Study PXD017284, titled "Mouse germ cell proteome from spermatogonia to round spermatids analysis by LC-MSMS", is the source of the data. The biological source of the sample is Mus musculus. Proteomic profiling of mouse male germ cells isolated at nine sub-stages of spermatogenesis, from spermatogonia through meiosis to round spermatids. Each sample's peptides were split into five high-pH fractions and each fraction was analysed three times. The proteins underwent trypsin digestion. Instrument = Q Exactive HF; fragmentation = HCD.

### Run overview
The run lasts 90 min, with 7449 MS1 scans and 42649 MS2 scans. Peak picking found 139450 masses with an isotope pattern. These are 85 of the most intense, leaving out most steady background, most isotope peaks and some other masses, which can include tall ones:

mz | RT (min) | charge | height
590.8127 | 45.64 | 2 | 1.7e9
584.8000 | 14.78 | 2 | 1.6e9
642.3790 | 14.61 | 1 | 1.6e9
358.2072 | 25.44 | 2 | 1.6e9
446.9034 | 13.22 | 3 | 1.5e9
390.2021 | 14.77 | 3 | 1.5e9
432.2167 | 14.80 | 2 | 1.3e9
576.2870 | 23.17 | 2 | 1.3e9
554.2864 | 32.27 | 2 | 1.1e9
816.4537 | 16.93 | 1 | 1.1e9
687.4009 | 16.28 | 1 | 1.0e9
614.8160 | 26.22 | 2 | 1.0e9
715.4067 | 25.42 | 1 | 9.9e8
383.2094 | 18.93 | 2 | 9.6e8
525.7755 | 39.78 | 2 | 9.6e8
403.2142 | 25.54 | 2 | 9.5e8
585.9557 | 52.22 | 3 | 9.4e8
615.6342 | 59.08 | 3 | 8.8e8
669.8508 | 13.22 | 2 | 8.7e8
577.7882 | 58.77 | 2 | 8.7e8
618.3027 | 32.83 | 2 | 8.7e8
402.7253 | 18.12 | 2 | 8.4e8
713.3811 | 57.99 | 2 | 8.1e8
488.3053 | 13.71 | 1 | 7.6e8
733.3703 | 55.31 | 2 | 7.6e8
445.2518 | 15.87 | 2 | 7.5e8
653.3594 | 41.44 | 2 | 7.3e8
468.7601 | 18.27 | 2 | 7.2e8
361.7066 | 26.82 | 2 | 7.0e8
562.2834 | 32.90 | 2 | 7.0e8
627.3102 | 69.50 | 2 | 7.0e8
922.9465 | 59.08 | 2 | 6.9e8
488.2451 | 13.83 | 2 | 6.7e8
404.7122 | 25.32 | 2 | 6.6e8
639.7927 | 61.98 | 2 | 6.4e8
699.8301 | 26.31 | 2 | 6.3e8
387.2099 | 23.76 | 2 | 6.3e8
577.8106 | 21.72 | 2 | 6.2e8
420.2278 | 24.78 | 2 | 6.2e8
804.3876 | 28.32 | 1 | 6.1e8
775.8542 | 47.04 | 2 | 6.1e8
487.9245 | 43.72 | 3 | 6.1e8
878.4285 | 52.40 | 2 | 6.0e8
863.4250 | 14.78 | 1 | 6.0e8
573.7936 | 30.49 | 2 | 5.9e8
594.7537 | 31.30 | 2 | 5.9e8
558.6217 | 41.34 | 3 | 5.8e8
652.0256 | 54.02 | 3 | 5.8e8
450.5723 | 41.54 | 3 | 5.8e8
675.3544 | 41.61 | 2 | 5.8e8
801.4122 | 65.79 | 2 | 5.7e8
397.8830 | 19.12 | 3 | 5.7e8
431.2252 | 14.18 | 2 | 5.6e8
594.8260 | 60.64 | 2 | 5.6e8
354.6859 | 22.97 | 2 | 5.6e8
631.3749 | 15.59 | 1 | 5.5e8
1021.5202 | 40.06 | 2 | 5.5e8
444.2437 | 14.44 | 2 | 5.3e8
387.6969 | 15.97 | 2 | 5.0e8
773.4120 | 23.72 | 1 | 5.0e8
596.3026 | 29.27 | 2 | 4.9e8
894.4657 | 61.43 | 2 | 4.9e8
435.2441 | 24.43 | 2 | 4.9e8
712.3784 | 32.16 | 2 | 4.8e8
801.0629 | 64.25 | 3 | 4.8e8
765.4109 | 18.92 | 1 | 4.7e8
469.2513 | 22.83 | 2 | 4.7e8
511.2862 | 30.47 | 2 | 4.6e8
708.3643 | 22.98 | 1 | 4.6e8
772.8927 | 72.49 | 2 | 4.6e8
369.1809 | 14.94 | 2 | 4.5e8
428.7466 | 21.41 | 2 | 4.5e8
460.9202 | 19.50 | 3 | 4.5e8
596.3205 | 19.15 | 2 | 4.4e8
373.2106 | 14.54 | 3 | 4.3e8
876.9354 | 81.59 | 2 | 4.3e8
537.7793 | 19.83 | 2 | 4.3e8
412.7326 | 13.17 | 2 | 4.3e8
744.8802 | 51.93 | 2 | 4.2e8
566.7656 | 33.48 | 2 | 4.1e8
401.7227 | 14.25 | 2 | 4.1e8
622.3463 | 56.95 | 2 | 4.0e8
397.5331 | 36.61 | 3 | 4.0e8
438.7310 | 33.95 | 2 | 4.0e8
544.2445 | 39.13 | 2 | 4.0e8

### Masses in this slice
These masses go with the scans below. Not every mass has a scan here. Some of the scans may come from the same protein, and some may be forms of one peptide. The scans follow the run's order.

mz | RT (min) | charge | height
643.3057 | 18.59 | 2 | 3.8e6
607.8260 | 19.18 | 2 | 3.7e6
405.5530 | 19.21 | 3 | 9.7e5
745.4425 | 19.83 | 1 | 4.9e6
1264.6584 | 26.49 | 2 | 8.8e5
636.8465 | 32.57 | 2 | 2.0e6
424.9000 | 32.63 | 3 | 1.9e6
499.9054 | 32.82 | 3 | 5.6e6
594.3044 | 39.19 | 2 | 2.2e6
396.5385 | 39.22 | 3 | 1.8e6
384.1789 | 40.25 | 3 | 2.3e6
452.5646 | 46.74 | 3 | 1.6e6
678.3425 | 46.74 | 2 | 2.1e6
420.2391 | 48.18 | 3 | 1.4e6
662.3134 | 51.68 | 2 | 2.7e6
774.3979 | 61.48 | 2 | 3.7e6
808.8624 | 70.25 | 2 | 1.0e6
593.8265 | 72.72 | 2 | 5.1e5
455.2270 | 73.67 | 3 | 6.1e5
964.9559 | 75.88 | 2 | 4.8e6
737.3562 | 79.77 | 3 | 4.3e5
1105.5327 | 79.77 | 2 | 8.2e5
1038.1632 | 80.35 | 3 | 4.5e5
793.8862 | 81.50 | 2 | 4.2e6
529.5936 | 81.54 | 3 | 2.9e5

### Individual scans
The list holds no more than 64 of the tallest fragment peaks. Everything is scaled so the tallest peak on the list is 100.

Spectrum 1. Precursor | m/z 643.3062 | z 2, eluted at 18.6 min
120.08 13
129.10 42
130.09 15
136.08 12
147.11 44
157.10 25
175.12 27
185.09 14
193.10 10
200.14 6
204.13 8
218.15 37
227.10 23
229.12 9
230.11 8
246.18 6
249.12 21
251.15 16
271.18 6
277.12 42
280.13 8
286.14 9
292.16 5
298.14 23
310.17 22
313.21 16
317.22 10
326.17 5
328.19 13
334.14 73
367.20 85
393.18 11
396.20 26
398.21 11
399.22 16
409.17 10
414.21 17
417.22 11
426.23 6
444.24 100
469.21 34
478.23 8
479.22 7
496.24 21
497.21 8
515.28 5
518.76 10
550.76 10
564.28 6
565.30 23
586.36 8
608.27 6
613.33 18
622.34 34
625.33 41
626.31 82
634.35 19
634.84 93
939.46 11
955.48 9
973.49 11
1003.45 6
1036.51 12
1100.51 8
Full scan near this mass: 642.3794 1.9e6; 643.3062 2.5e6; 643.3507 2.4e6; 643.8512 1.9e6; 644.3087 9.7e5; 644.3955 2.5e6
Fragment ions: 147.11 -> y1 +K, 218.15 -> y2 +A, 479.22 -> y9^2, 200.14 -> b2 +KA, 129.10 -> y1-H2O, 130.09 -> y1-NH3, 136.08 -> immonium Y
Possible identities:
1. KAEDTTGYAMAK (0.90)
Source protein: Regulator of G-protein signaling 22 (Rgs22, G3UYX5)

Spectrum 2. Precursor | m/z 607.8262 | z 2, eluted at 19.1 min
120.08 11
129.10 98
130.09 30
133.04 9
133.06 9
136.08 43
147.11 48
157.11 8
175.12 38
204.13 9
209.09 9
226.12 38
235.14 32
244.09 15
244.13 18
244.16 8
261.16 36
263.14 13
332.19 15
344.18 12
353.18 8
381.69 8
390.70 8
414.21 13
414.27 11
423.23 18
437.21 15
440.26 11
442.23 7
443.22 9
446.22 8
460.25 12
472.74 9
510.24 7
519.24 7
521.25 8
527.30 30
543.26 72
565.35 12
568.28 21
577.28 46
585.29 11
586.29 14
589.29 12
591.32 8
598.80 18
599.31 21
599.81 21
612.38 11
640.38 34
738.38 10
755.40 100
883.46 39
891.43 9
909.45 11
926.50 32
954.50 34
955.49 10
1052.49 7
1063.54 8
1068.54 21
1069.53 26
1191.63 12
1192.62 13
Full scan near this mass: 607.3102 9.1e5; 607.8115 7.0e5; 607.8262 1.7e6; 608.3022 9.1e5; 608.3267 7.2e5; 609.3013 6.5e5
Fragment ions: 147.11 -> y1 +K, 261.16 -> y2 +N, 332.19 -> y3 +A, 460.25 -> y4 +Q, 414.21 -> b3 +RQE, 527.30 -> b4 +L, 640.38 -> b5 +L, 755.40 -> b6 +D, 883.46 -> b7 +Q, 442.23 -> b7^2, 954.50 -> b8 +A, 1068.54 -> b9 +N, 129.10 -> y1-H2O, 130.09 -> y1-NH3, 244.13 -> y2-NH3, 443.22 -> y4-NH3, 738.38 -> b6-NH3, 612.38 -> a5, 926.50 -> a8, 599.31 -> precursor-NH3^2, 599.81 -> precursor-NH3^2 isotope
Possible identities:
1. RQELLDQANK (0.99)
Source protein: Dynein axonemal heavy chain 2 (Dnah2, P0C6F1)

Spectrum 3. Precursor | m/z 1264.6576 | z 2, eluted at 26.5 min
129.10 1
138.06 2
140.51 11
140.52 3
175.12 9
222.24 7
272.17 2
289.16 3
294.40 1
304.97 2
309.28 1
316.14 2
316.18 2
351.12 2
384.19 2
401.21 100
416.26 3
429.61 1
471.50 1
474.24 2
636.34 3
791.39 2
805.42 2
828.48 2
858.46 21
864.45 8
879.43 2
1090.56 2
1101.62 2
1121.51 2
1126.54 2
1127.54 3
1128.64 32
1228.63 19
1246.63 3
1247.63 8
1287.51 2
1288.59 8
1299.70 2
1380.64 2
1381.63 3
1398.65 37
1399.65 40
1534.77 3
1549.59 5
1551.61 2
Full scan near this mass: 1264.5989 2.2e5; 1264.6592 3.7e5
Fragment ions: none made
Possible identities: no reliable match

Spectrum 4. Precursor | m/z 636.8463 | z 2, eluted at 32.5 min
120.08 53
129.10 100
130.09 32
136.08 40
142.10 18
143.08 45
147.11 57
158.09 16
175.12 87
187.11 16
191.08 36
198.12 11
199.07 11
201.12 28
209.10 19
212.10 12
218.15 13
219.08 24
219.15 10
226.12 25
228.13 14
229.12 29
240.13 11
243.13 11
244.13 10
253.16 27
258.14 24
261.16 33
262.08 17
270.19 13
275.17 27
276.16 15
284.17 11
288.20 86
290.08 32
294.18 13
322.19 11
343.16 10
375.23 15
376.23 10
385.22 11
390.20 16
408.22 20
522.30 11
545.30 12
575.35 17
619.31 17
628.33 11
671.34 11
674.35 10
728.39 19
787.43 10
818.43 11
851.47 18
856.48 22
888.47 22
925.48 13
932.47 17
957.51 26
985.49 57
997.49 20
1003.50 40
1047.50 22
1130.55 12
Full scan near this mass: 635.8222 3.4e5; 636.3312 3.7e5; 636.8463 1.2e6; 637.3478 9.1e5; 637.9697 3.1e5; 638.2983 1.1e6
Fragment ions: 175.12 -> y1 +R, 288.20 -> y2 +I, 545.30 -> y4 +QE, 674.35 -> y5 +E, 787.43 -> y6 +I, 888.47 -> y7 +T, 1003.50 -> y8 +D, 270.19 -> b2 +LR, 385.22 -> b3 +D, 728.39 -> b6 +TIE, 985.49 -> b8 +QE, 158.09 -> y1-NH3, 253.16 -> b2-NH3, 628.33 -> precursor-NH3^2
Possible identities:
1. LRDTIEQEIR (0.99)
Source protein: Dynein axonemal heavy chain 2 (Dnah2, P0C6F1)

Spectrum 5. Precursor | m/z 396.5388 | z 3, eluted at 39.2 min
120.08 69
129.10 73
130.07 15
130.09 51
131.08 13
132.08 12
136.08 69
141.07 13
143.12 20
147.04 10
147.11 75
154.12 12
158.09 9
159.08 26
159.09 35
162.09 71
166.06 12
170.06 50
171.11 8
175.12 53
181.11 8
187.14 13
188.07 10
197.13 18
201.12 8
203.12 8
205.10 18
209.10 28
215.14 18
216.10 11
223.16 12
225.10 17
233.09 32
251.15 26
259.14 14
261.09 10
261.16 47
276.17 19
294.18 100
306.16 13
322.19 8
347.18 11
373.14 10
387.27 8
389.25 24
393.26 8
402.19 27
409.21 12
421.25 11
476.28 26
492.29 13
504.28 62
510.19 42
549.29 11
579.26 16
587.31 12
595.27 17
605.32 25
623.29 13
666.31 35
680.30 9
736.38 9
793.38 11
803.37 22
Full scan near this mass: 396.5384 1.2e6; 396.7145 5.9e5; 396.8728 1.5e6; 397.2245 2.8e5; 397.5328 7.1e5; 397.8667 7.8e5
Fragment ions: 147.11 -> y1 +K, 294.18 -> y2 +F, 409.21 -> y3 +D, 595.27 -> y5 +AD, 666.31 -> y6 +A, 803.37 -> y7 +H, 402.19 -> y7^2, 306.16 -> y8^3 +I, 159.08 -> b2 +TG, 129.10 -> y1-H2O, 130.09 -> y1-NH3, 276.17 -> y2-H2O, 141.07 -> b2-H2O, 131.08 -> a2, 322.19 -> IHA internal, 373.14 -> AADD internal, 421.25 -> GLIH internal, 120.08 -> immonium F
Possible identities:
1. TGLIHAADDFK (0.99)
Source protein: Dynein axonemal heavy chain 2 (Dnah2, P0C6F1)

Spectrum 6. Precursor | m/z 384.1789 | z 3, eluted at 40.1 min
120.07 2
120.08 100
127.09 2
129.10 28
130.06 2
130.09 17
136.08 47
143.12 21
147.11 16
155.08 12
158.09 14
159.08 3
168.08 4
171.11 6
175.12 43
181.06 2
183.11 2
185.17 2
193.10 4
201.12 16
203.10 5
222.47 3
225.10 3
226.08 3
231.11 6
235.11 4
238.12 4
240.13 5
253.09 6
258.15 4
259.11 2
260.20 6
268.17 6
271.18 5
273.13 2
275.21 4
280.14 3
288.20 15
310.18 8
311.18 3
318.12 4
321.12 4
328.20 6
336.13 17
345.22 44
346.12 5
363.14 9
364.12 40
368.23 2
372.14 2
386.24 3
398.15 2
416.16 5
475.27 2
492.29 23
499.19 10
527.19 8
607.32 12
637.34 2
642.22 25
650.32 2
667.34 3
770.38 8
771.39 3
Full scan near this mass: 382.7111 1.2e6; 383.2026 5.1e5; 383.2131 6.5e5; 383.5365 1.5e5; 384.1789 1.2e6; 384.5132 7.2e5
Fragment ions: 175.12 -> y1 +R, 288.20 -> y2 +L, 345.22 -> y3 +G, 492.29 -> y4 +F, 607.32 -> y5 +D, 770.38 -> y6 +Y, 158.09 -> y1-NH3, 271.18 -> y2-NH3, 328.20 -> y3-NH3, 475.27 -> y4-NH3, 226.08 -> b2-H2O, 363.14 -> b3-H2O, 364.12 -> b3-NH3, 527.19 -> b4-NH3, 642.22 -> b5-NH3, 321.12 -> b5-H2O^2, 143.12 -> GL-CO internal, 171.11 -> GL internal, 225.10 -> DH-CO internal, 253.09 -> DH internal, 416.16 -> DHY internal, 120.08 -> immonium F, 136.08 -> immonium Y
Possible identities:
1. QDHYDFGLR (0.99)
Source protein: Dynein axonemal heavy chain 2 (Dnah2, P0C6F1)

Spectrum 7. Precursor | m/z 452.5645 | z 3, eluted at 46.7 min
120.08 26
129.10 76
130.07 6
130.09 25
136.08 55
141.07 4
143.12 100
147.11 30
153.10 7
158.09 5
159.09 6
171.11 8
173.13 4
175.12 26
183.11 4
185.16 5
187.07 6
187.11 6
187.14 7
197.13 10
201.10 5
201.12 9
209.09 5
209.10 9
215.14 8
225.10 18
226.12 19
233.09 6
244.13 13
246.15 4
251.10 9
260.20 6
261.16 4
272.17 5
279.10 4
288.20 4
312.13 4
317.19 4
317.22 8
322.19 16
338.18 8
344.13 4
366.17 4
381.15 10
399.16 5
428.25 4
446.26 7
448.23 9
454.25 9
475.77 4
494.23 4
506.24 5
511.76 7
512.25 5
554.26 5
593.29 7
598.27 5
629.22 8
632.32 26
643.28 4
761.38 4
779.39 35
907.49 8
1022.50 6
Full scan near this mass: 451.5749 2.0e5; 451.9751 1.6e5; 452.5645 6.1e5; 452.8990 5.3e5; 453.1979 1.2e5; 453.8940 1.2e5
Fragment ions: 147.11 -> y1 +K, 260.20 -> y2 +L, 317.22 -> y3 +G, 446.26 -> y4 +E, 632.32 -> y6 +GE, 779.39 -> y7 +F, 907.49 -> y8 +K, 454.25 -> y8^2, 1022.50 -> y9 +D, 511.76 -> y9^2, 593.29 -> y10^2 +Y, 171.11 -> b2 +GI, 129.10 -> y1-H2O, 130.09 -> y1-NH3, 428.25 -> y4-H2O, 761.38 -> y7-H2O, 153.10 -> b2-H2O, 143.12 -> a2, 187.07 -> GE internal, 244.13 -> DK internal, 251.10 -> YD-CO internal, 279.10 -> YD internal, 554.26 -> YDKF internal, 120.08 -> immonium F, 136.08 -> immonium Y
Possible identities:
1. GIYDKFGEEGLK (0.99)
Source protein: DnaJ homolog subfamily B member 13 (Dnajb13, Q80Y75)

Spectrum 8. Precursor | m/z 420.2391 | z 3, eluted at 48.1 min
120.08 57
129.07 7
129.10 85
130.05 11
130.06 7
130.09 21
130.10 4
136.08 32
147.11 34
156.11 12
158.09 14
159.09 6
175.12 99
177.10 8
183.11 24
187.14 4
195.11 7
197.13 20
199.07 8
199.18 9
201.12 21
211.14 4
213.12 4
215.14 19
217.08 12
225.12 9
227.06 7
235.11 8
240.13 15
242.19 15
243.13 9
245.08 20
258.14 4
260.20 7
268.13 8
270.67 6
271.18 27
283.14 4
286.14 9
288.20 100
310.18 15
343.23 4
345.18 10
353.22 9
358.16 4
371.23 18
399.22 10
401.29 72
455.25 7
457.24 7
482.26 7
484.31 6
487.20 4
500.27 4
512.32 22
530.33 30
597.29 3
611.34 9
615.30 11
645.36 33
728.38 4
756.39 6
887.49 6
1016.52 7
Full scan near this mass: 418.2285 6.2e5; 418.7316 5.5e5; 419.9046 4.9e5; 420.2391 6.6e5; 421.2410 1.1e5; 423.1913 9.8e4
Fragment ions: 175.12 -> y1 +R, 288.20 -> y2 +L, 401.29 -> y3 +I, 530.33 -> y4 +E, 645.36 -> y5 +D, 887.49 -> y7 +LE, 1016.52 -> y8 +E, 242.19 -> b2 +LK, 371.23 -> b3 +E, 484.31 -> b4 +L, 728.38 -> b6 +ED, 158.09 -> y1-NH3, 271.18 -> y2-NH3, 512.32 -> y4-H2O, 756.39 -> y6-H2O, 353.22 -> b3-H2O, 343.23 -> a3, 215.14 -> EL-CO internal, 217.08 -> ED-CO internal, 225.12 -> EL-H2O internal, 227.06 -> ED-H2O internal, 240.13 -> KE-H2O internal, 243.13 -> EL internal, 245.08 -> ED internal, 258.14 -> KE internal, 358.16 -> LED internal, 487.20 -> ELED internal
Possible identities:
1. LKELEDEILR picked at isotope +1 (0.99)
Source protein: Dynein axonemal heavy chain 2 (Dnah2, P0C6F1)

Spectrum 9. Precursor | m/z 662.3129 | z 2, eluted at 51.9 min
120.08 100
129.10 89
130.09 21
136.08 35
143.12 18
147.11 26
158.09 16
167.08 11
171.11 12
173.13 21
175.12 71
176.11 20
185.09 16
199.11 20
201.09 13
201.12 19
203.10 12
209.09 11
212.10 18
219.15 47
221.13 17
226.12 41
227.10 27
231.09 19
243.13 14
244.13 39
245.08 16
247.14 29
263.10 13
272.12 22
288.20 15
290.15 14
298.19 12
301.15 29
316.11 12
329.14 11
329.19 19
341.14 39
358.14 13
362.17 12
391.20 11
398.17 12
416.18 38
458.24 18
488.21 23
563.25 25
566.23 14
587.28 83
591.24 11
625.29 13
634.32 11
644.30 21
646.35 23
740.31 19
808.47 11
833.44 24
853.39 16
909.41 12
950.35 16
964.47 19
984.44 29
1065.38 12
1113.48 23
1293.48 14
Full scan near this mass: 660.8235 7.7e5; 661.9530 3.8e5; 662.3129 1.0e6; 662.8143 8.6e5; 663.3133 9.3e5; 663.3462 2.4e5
Fragment ions: 175.12 -> y1 +R, 625.29 -> y5, 740.31 -> y6 +D, 853.39 -> y7 +I, 984.44 -> y8 +M, 1113.48 -> y9 +E, 158.09 -> y1-NH3, 136.08 -> immonium Y
Possible identities:
1. IPEMIDYEGTR (0.90)
Source protein: Dynein axonemal heavy chain 2 (Dnah2, P0C6F1)

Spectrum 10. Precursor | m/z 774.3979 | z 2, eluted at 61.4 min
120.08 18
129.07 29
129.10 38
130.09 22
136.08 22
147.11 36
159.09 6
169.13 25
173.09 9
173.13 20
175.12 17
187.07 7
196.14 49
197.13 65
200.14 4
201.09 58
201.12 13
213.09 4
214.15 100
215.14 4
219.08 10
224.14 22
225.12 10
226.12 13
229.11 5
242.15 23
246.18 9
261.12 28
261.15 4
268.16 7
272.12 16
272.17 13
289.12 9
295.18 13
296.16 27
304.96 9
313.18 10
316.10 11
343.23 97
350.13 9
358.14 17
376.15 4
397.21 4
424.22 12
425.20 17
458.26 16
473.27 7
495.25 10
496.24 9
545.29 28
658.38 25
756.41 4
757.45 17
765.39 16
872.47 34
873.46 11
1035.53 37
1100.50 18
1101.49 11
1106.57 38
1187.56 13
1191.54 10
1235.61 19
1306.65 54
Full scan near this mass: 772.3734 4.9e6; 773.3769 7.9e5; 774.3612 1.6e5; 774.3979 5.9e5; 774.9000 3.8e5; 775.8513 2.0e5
Fragment ions: 147.11 -> y1 +K, 246.18 -> y2 +V, 343.23 -> y3 +P, 458.26 -> y4 +D, 545.29 -> y5 +S, 658.38 -> y6 +L, 757.45 -> y7 +V, 872.47 -> y8 +D, 1035.53 -> y9 +Y, 1106.57 -> y10 +A, 1235.61 -> y11 +E, 1306.65 -> y12 +A, 242.15 -> b2 +QI, 313.18 -> b3 +A, 129.10 -> y1-H2O, 130.09 -> y1-NH3, 224.14 -> b2-H2O, 225.12 -> b2-NH3, 295.18 -> b3-H2O, 296.16 -> b3-NH3, 424.22 -> b4-H2O, 425.20 -> b4-NH3, 495.25 -> b5-H2O, 496.24 -> b5-NH3, 1187.56 -> b11-H2O, 214.15 -> a2, 765.39 -> precursor-H2O^2, 169.13 -> PV-CO internal, 173.09 -> AE-CO internal, 197.13 -> PV internal, 201.09 -> AE internal, 213.09 -> DP internal, 272.12 -> AEA internal, 350.13 -> AYD internal, 136.08 -> immonium Y
Possible identities:
1. QIAEAYDVLSDPVK (0.99)
Source protein: DnaJ homolog subfamily B member 13 (Dnajb13, Q80Y75)

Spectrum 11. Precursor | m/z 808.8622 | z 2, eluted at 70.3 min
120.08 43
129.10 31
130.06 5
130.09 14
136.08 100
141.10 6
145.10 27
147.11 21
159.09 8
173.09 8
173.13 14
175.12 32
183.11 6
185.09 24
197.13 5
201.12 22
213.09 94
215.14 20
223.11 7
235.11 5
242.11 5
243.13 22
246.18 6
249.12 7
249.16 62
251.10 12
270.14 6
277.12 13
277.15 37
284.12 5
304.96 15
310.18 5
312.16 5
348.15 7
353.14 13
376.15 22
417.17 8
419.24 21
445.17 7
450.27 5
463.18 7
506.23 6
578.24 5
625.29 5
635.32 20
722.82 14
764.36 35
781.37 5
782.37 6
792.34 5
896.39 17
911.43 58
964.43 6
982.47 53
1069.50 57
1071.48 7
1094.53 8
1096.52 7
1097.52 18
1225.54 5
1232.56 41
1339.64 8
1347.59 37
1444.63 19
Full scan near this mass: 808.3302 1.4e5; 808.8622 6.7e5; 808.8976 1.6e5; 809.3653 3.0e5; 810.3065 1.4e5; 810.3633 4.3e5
Fragment ions: 175.12 -> y1 +R, 419.24 -> y3 +IM, 635.32 -> y5 +TD, 764.36 -> y6 +E, 911.43 -> y7 +F, 982.47 -> y8 +A, 1069.50 -> y9 +S, 1232.56 -> y10 +Y, 1347.59 -> y11 +D, 1444.63 -> y12 +P, 722.82 -> y12^2, 173.09 -> b2 +TA, 270.14 -> b3 +P, 145.10 -> a2, 185.09 -> PD-CO internal, 213.09 -> PD internal, 223.11 -> YS-CO internal, 249.12 -> FE-CO internal, 251.10 -> YS internal, 277.12 -> FE internal, 284.12 -> APD internal, 348.15 -> AFE internal, 376.15 -> PDY internal, 463.18 -> PDYS internal, 120.08 -> immonium F, 136.08 -> immonium Y
Possible identities:
1. TAPDYSAFETDIMR (0.99)
Source protein: Pre-mRNA-splicing factor SPF27 (Bcas2, Q9D287)

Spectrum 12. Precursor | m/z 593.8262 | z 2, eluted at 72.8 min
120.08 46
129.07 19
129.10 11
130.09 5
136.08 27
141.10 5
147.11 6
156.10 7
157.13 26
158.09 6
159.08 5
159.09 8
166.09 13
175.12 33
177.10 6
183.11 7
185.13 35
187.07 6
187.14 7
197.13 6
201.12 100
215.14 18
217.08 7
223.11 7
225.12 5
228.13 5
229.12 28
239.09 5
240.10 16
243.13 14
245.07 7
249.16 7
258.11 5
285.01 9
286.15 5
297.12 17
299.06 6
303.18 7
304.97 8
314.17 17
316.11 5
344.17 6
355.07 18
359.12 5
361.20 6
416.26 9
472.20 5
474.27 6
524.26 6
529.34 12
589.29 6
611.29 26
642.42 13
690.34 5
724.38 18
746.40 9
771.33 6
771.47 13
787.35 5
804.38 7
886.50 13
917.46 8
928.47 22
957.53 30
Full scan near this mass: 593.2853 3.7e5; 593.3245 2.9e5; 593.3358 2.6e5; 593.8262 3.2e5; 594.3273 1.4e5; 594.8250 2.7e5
Fragment ions: 175.12 -> y1 +R, 303.18 -> y2 +Q, 416.26 -> y3 +L, 529.34 -> y4 +L, 642.42 -> y5 +L, 771.47 -> y6 +E, 886.50 -> y7 +D, 957.53 -> y8 +A, 229.12 -> b2 +DI, 158.09 -> y1-NH3, 286.15 -> y2-NH3, 201.12 -> a2, 316.11 -> ADE internal
Possible identities:
1. DIADELLLQR picked at isotope +1 (0.99)
Source protein: Regulator of G-protein signaling 22 (Rgs22, G3UYX5)

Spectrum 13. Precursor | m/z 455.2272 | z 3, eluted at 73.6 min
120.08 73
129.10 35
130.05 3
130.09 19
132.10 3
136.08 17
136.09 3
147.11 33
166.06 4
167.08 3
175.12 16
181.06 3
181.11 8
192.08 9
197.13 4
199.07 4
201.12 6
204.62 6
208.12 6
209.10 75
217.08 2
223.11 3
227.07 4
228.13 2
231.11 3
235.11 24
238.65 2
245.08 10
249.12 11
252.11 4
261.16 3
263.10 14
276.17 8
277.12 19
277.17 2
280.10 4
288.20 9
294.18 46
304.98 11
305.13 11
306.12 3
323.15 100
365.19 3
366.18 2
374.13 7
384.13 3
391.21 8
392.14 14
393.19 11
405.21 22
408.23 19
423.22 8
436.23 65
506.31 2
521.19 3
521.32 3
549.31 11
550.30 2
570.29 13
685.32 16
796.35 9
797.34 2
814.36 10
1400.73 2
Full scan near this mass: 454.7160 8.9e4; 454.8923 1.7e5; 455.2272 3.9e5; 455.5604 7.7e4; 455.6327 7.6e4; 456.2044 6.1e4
Fragment ions: 147.11 -> y1 +K, 294.18 -> y2 +F, 423.22 -> y3 +E, 570.29 -> y4 +F, 685.32 -> y5 +D, 814.36 -> y6 +E, 209.10 -> b2 +AH, 323.15 -> b3 +N, 436.23 -> b4 +L, 549.31 -> b5 +L, 129.10 -> y1-H2O, 130.09 -> y1-NH3, 276.17 -> y2-H2O, 405.21 -> y3-H2O, 796.35 -> y6-H2O, 797.34 -> y6-NH3, 305.13 -> b3-H2O, 306.12 -> b3-NH3, 181.11 -> a2, 408.23 -> a4, 521.32 -> a5, 227.07 -> ED-H2O internal, 228.13 -> NL internal, 235.11 -> DF-CO internal, 245.08 -> ED internal, 249.12 -> FE-CO internal, 252.11 -> HN internal, 263.10 -> DF internal, 277.12 -> FE internal, 365.19 -> HNL internal, 374.13 -> EDF-H2O internal, 392.14 -> EDF internal, 521.19 -> EDFE internal, 120.08 -> immonium F
Possible identities:
1. AHNLLEDFEFK picked at isotope +1 (0.99)
Source protein: Dynein axonemal heavy chain 2 (Dnah2, P0C6F1)

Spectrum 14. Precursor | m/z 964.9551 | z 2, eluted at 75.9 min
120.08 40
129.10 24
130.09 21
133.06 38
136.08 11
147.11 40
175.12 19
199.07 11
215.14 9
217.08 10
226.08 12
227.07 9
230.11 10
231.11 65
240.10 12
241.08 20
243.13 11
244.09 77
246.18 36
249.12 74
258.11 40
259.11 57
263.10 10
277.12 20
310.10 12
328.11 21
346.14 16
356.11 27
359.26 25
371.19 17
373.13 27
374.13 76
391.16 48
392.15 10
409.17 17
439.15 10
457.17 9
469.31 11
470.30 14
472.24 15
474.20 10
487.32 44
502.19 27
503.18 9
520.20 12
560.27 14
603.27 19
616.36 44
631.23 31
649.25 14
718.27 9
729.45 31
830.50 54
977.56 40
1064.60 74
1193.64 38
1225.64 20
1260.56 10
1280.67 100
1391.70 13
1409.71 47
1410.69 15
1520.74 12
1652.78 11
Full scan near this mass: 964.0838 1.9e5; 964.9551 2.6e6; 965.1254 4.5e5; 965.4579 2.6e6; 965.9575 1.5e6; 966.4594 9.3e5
Fragment ions: 147.11 -> y1 +K, 246.18 -> y2 +V, 359.26 -> y3 +I, 487.32 -> y4 +Q, 616.36 -> y5 +E, 729.45 -> y6 +L, 830.50 -> y7 +T, 977.56 -> y8 +F, 1064.60 -> y9 +S, 1193.64 -> y10 +E, 1280.67 -> y11 +S, 1409.71 -> y12 +E, 1652.78 -> y14 +DQ, 277.12 -> b2 +EF, 392.15 -> b3 +D, 520.20 -> b4 +Q, 649.25 -> b5 +E, 129.10 -> y1-H2O, 130.09 -> y1-NH3, 469.31 -> y4-H2O, 470.30 -> y4-NH3, 1391.70 -> y12-H2O, 1520.74 -> y13-NH3, 259.11 -> b2-H2O, 374.13 -> b3-H2O, 502.19 -> b4-H2O, 631.23 -> b5-H2O, 718.27 -> b6-H2O, 249.12 -> a2, 199.07 -> ES-H2O internal, 215.14 -> TL internal, 217.08 -> ES internal, 230.11 -> QE-CO internal, 240.10 -> QE-H2O internal, 243.13 -> LE internal, 244.09 -> DQ internal, 258.11 -> QE internal, 263.10 -> FD internal, 371.19 -> LEQ internal, 373.13 -> DQE internal, 391.16 -> FDQ internal, 472.24 -> TLEQ internal, 120.08 -> immonium F
Possible identities:
1. EFDQESESFTLEQIVK (0.99)
Source protein: Dynein axonemal heavy chain 2 (Dnah2, P0C6F1)

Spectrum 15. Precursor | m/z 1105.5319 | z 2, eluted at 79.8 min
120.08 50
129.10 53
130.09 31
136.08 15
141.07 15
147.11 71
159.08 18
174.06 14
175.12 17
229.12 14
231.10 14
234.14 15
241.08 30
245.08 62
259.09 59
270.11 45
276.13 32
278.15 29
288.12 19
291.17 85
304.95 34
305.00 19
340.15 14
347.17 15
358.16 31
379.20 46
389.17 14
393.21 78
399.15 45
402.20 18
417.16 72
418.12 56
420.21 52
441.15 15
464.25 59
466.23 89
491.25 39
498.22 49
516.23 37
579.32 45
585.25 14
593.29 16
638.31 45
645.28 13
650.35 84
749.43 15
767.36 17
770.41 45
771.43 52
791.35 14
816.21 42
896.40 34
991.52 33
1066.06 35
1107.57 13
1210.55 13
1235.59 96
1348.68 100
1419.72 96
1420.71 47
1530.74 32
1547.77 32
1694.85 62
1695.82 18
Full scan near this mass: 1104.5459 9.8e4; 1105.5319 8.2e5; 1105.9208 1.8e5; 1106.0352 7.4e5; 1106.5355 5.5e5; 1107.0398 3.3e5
Fragment ions: 147.11 -> y1 +K, 278.15 -> y2 +M, 379.20 -> y3 +T, 466.23 -> y4 +S, 579.32 -> y5 +L, 650.35 -> y6 +A, 749.43 -> y7 +V, 991.52 -> y9 +NQ, 1235.59 -> y11 +ED, 1348.68 -> y12 +L, 1419.72 -> y13 +A, 1547.77 -> y14 +Q, 1694.85 -> y15 +F, 159.08 -> b2 +GT, 288.12 -> b3 +E, 417.16 -> b4 +E, 516.23 -> b5 +V, 791.35 -> b7 +FQ, 129.10 -> y1-H2O, 130.09 -> y1-NH3, 1530.74 -> y14-NH3, 141.07 -> b2-H2O, 270.11 -> b3-H2O, 399.15 -> b4-H2O, 498.22 -> b5-H2O, 645.28 -> b6-H2O, 389.17 -> a4, 229.12 -> EV internal, 231.10 -> TE internal, 241.08 -> EE-H2O internal, 245.08 -> ED internal, 259.09 -> EE internal, 276.13 -> FQ internal, 340.15 -> EEV-H2O internal, 347.17 -> FQA internal, 358.16 -> EEV internal, 120.08 -> immonium F
Possible identities:
1. GTEEVFQALEDNQVALSTMK (0.99)
Source protein: Dynein axonemal heavy chain 2 (Dnah2, P0C6F1)

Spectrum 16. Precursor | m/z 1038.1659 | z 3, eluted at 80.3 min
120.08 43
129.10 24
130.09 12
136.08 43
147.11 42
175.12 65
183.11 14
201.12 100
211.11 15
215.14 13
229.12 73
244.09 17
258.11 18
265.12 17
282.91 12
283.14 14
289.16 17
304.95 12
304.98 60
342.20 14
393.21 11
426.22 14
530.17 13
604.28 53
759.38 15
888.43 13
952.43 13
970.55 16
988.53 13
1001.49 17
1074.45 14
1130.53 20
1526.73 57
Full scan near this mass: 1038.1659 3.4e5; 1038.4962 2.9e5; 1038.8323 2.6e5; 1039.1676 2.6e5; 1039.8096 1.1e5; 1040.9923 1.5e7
Fragment ions: 175.12 -> y1 +R, 289.16 -> y2 +N, 426.22 -> y3 +H, 759.38 -> y5 +FW, 888.43 -> y6 +E, 1001.49 -> y7 +I, 1130.53 -> y8 +E, 1526.73 -> y12, 229.12 -> b2 +EV, 342.20 -> b3 +L, 211.11 -> b2-H2O, 201.12 -> a2, 244.09 -> EN internal, 258.11 -> QE internal, 120.08 -> immonium F
Possible identities:
1. EVLSAQESVETGENLGPLEEIEFWHNR (0.90)
Source protein: Dynein axonemal heavy chain 2 (Dnah2, P0C6F1)

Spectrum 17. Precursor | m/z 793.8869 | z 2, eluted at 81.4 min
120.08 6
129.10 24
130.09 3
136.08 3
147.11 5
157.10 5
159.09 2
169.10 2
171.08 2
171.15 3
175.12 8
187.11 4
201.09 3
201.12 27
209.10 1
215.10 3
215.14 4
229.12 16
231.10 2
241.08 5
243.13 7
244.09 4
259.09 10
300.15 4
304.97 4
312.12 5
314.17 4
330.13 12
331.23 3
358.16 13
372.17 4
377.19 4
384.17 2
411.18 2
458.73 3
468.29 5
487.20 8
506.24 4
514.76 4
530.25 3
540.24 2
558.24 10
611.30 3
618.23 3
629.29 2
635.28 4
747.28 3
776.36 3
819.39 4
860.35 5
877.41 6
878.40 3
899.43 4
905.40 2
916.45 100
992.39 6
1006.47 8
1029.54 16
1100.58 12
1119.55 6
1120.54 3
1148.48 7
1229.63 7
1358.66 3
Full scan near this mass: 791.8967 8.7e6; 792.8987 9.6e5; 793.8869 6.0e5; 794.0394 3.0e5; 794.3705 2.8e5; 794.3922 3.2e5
Fragment ions: 175.12 -> y1 +R, 377.19 -> y3 +AM, 506.24 -> y4 +E, 635.28 -> y5 +E, 819.39 -> y7 +AL, 916.45 -> y8 +P, 458.73 -> y8^2, 1029.54 -> y9 +L, 1100.58 -> y10 +A, 1229.63 -> y11 +E, 1358.66 -> y12 +E, 229.12 -> b2 +DL, 358.16 -> b3 +E, 487.20 -> b4 +E, 558.24 -> b5 +A, 899.43 -> y8-NH3, 201.12 -> a2, 530.25 -> a5, 169.10 -> PA internal, 201.09 -> EA internal, 215.14 -> LE-CO internal, 231.10 -> EE-CO internal, 241.08 -> EE-H2O internal, 243.13 -> LE internal, 259.09 -> EE internal, 312.12 -> EEA-H2O internal, 314.17 -> EAL internal, 330.13 -> EEA internal, 611.30 -> PALEEA internal
Possible identities:
1. DLEEALPALEEAMR (0.99)
Source protein: Dynein axonemal heavy chain 2 (Dnah2, P0C6F1)

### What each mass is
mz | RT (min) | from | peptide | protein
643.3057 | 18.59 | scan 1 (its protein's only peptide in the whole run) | KAEDTTGYAMAK | Rgs22 (rests on one peptide)
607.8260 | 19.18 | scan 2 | RQELLDQANK | Dnah2
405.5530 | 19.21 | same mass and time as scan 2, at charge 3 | RQELLDQANK | Dnah2
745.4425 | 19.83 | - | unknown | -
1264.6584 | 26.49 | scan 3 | unknown | -
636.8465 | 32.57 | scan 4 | LRDTIEQEIR | Dnah2
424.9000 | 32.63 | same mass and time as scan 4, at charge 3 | LRDTIEQEIR | Dnah2
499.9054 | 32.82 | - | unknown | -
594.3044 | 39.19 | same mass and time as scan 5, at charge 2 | TGLIHAADDFK | Dnah2
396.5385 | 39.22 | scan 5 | TGLIHAADDFK | Dnah2
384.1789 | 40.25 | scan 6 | QDHYDFGLR | Dnah2
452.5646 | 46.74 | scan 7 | GIYDKFGEEGLK | Dnajb13
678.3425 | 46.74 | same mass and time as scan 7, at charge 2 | GIYDKFGEEGLK | Dnajb13
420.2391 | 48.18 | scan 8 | LKELEDEILR picked at isotope +1 | Dnah2
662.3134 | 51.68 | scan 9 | IPEMIDYEGTR | Dnah2
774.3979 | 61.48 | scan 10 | QIAEAYDVLSDPVK | Dnajb13
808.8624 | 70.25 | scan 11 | TAPDYSAFETDIMR | Bcas2
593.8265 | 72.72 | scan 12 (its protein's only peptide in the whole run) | DIADELLLQR picked at isotope +1 | Rgs22 (rests on one peptide)
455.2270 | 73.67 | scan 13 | AHNLLEDFEFK picked at isotope +1 | Dnah2
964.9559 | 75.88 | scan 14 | EFDQESESFTLEQIVK | Dnah2
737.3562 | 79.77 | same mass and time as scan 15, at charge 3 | GTEEVFQALEDNQVALSTMK | Dnah2
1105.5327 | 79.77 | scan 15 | GTEEVFQALEDNQVALSTMK | Dnah2
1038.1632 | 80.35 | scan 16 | EVLSAQESVETGENLGPLEEIEFWHNR | Dnah2
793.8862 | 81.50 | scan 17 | DLEEALPALEEAMR | Dnah2
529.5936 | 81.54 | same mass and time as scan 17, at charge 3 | DLEEALPALEEAMR | Dnah2

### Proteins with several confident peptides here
- Scans 1 and 12: 2 peptides of Regulator of G-protein signaling 22 (Rgs22, G3UYX5). These scans cover residues 810-821 and 981-990 of its 1258 residues.
- Scans 2, 4, 5, 6, 8, 9, 13, 14, 15, 16 and 17: 11 peptides of Dynein axonemal heavy chain 2 (Dnah2, P0C6F1). These scans cover residues 293-319, 1182-1192, 1195-1205, 1361-1376, 1430-1449, 1999-2007, 2073-2082, 3026-3035, 3116-3129, 3577-3586 and 4194-4204 of its 4456 residues.
- Scans 7 and 10: 2 peptides of DnaJ homolog subfamily B member 13 (Dnajb13, Q80Y75). These scans cover residues 47-60 and 62-73 of its 316 residues.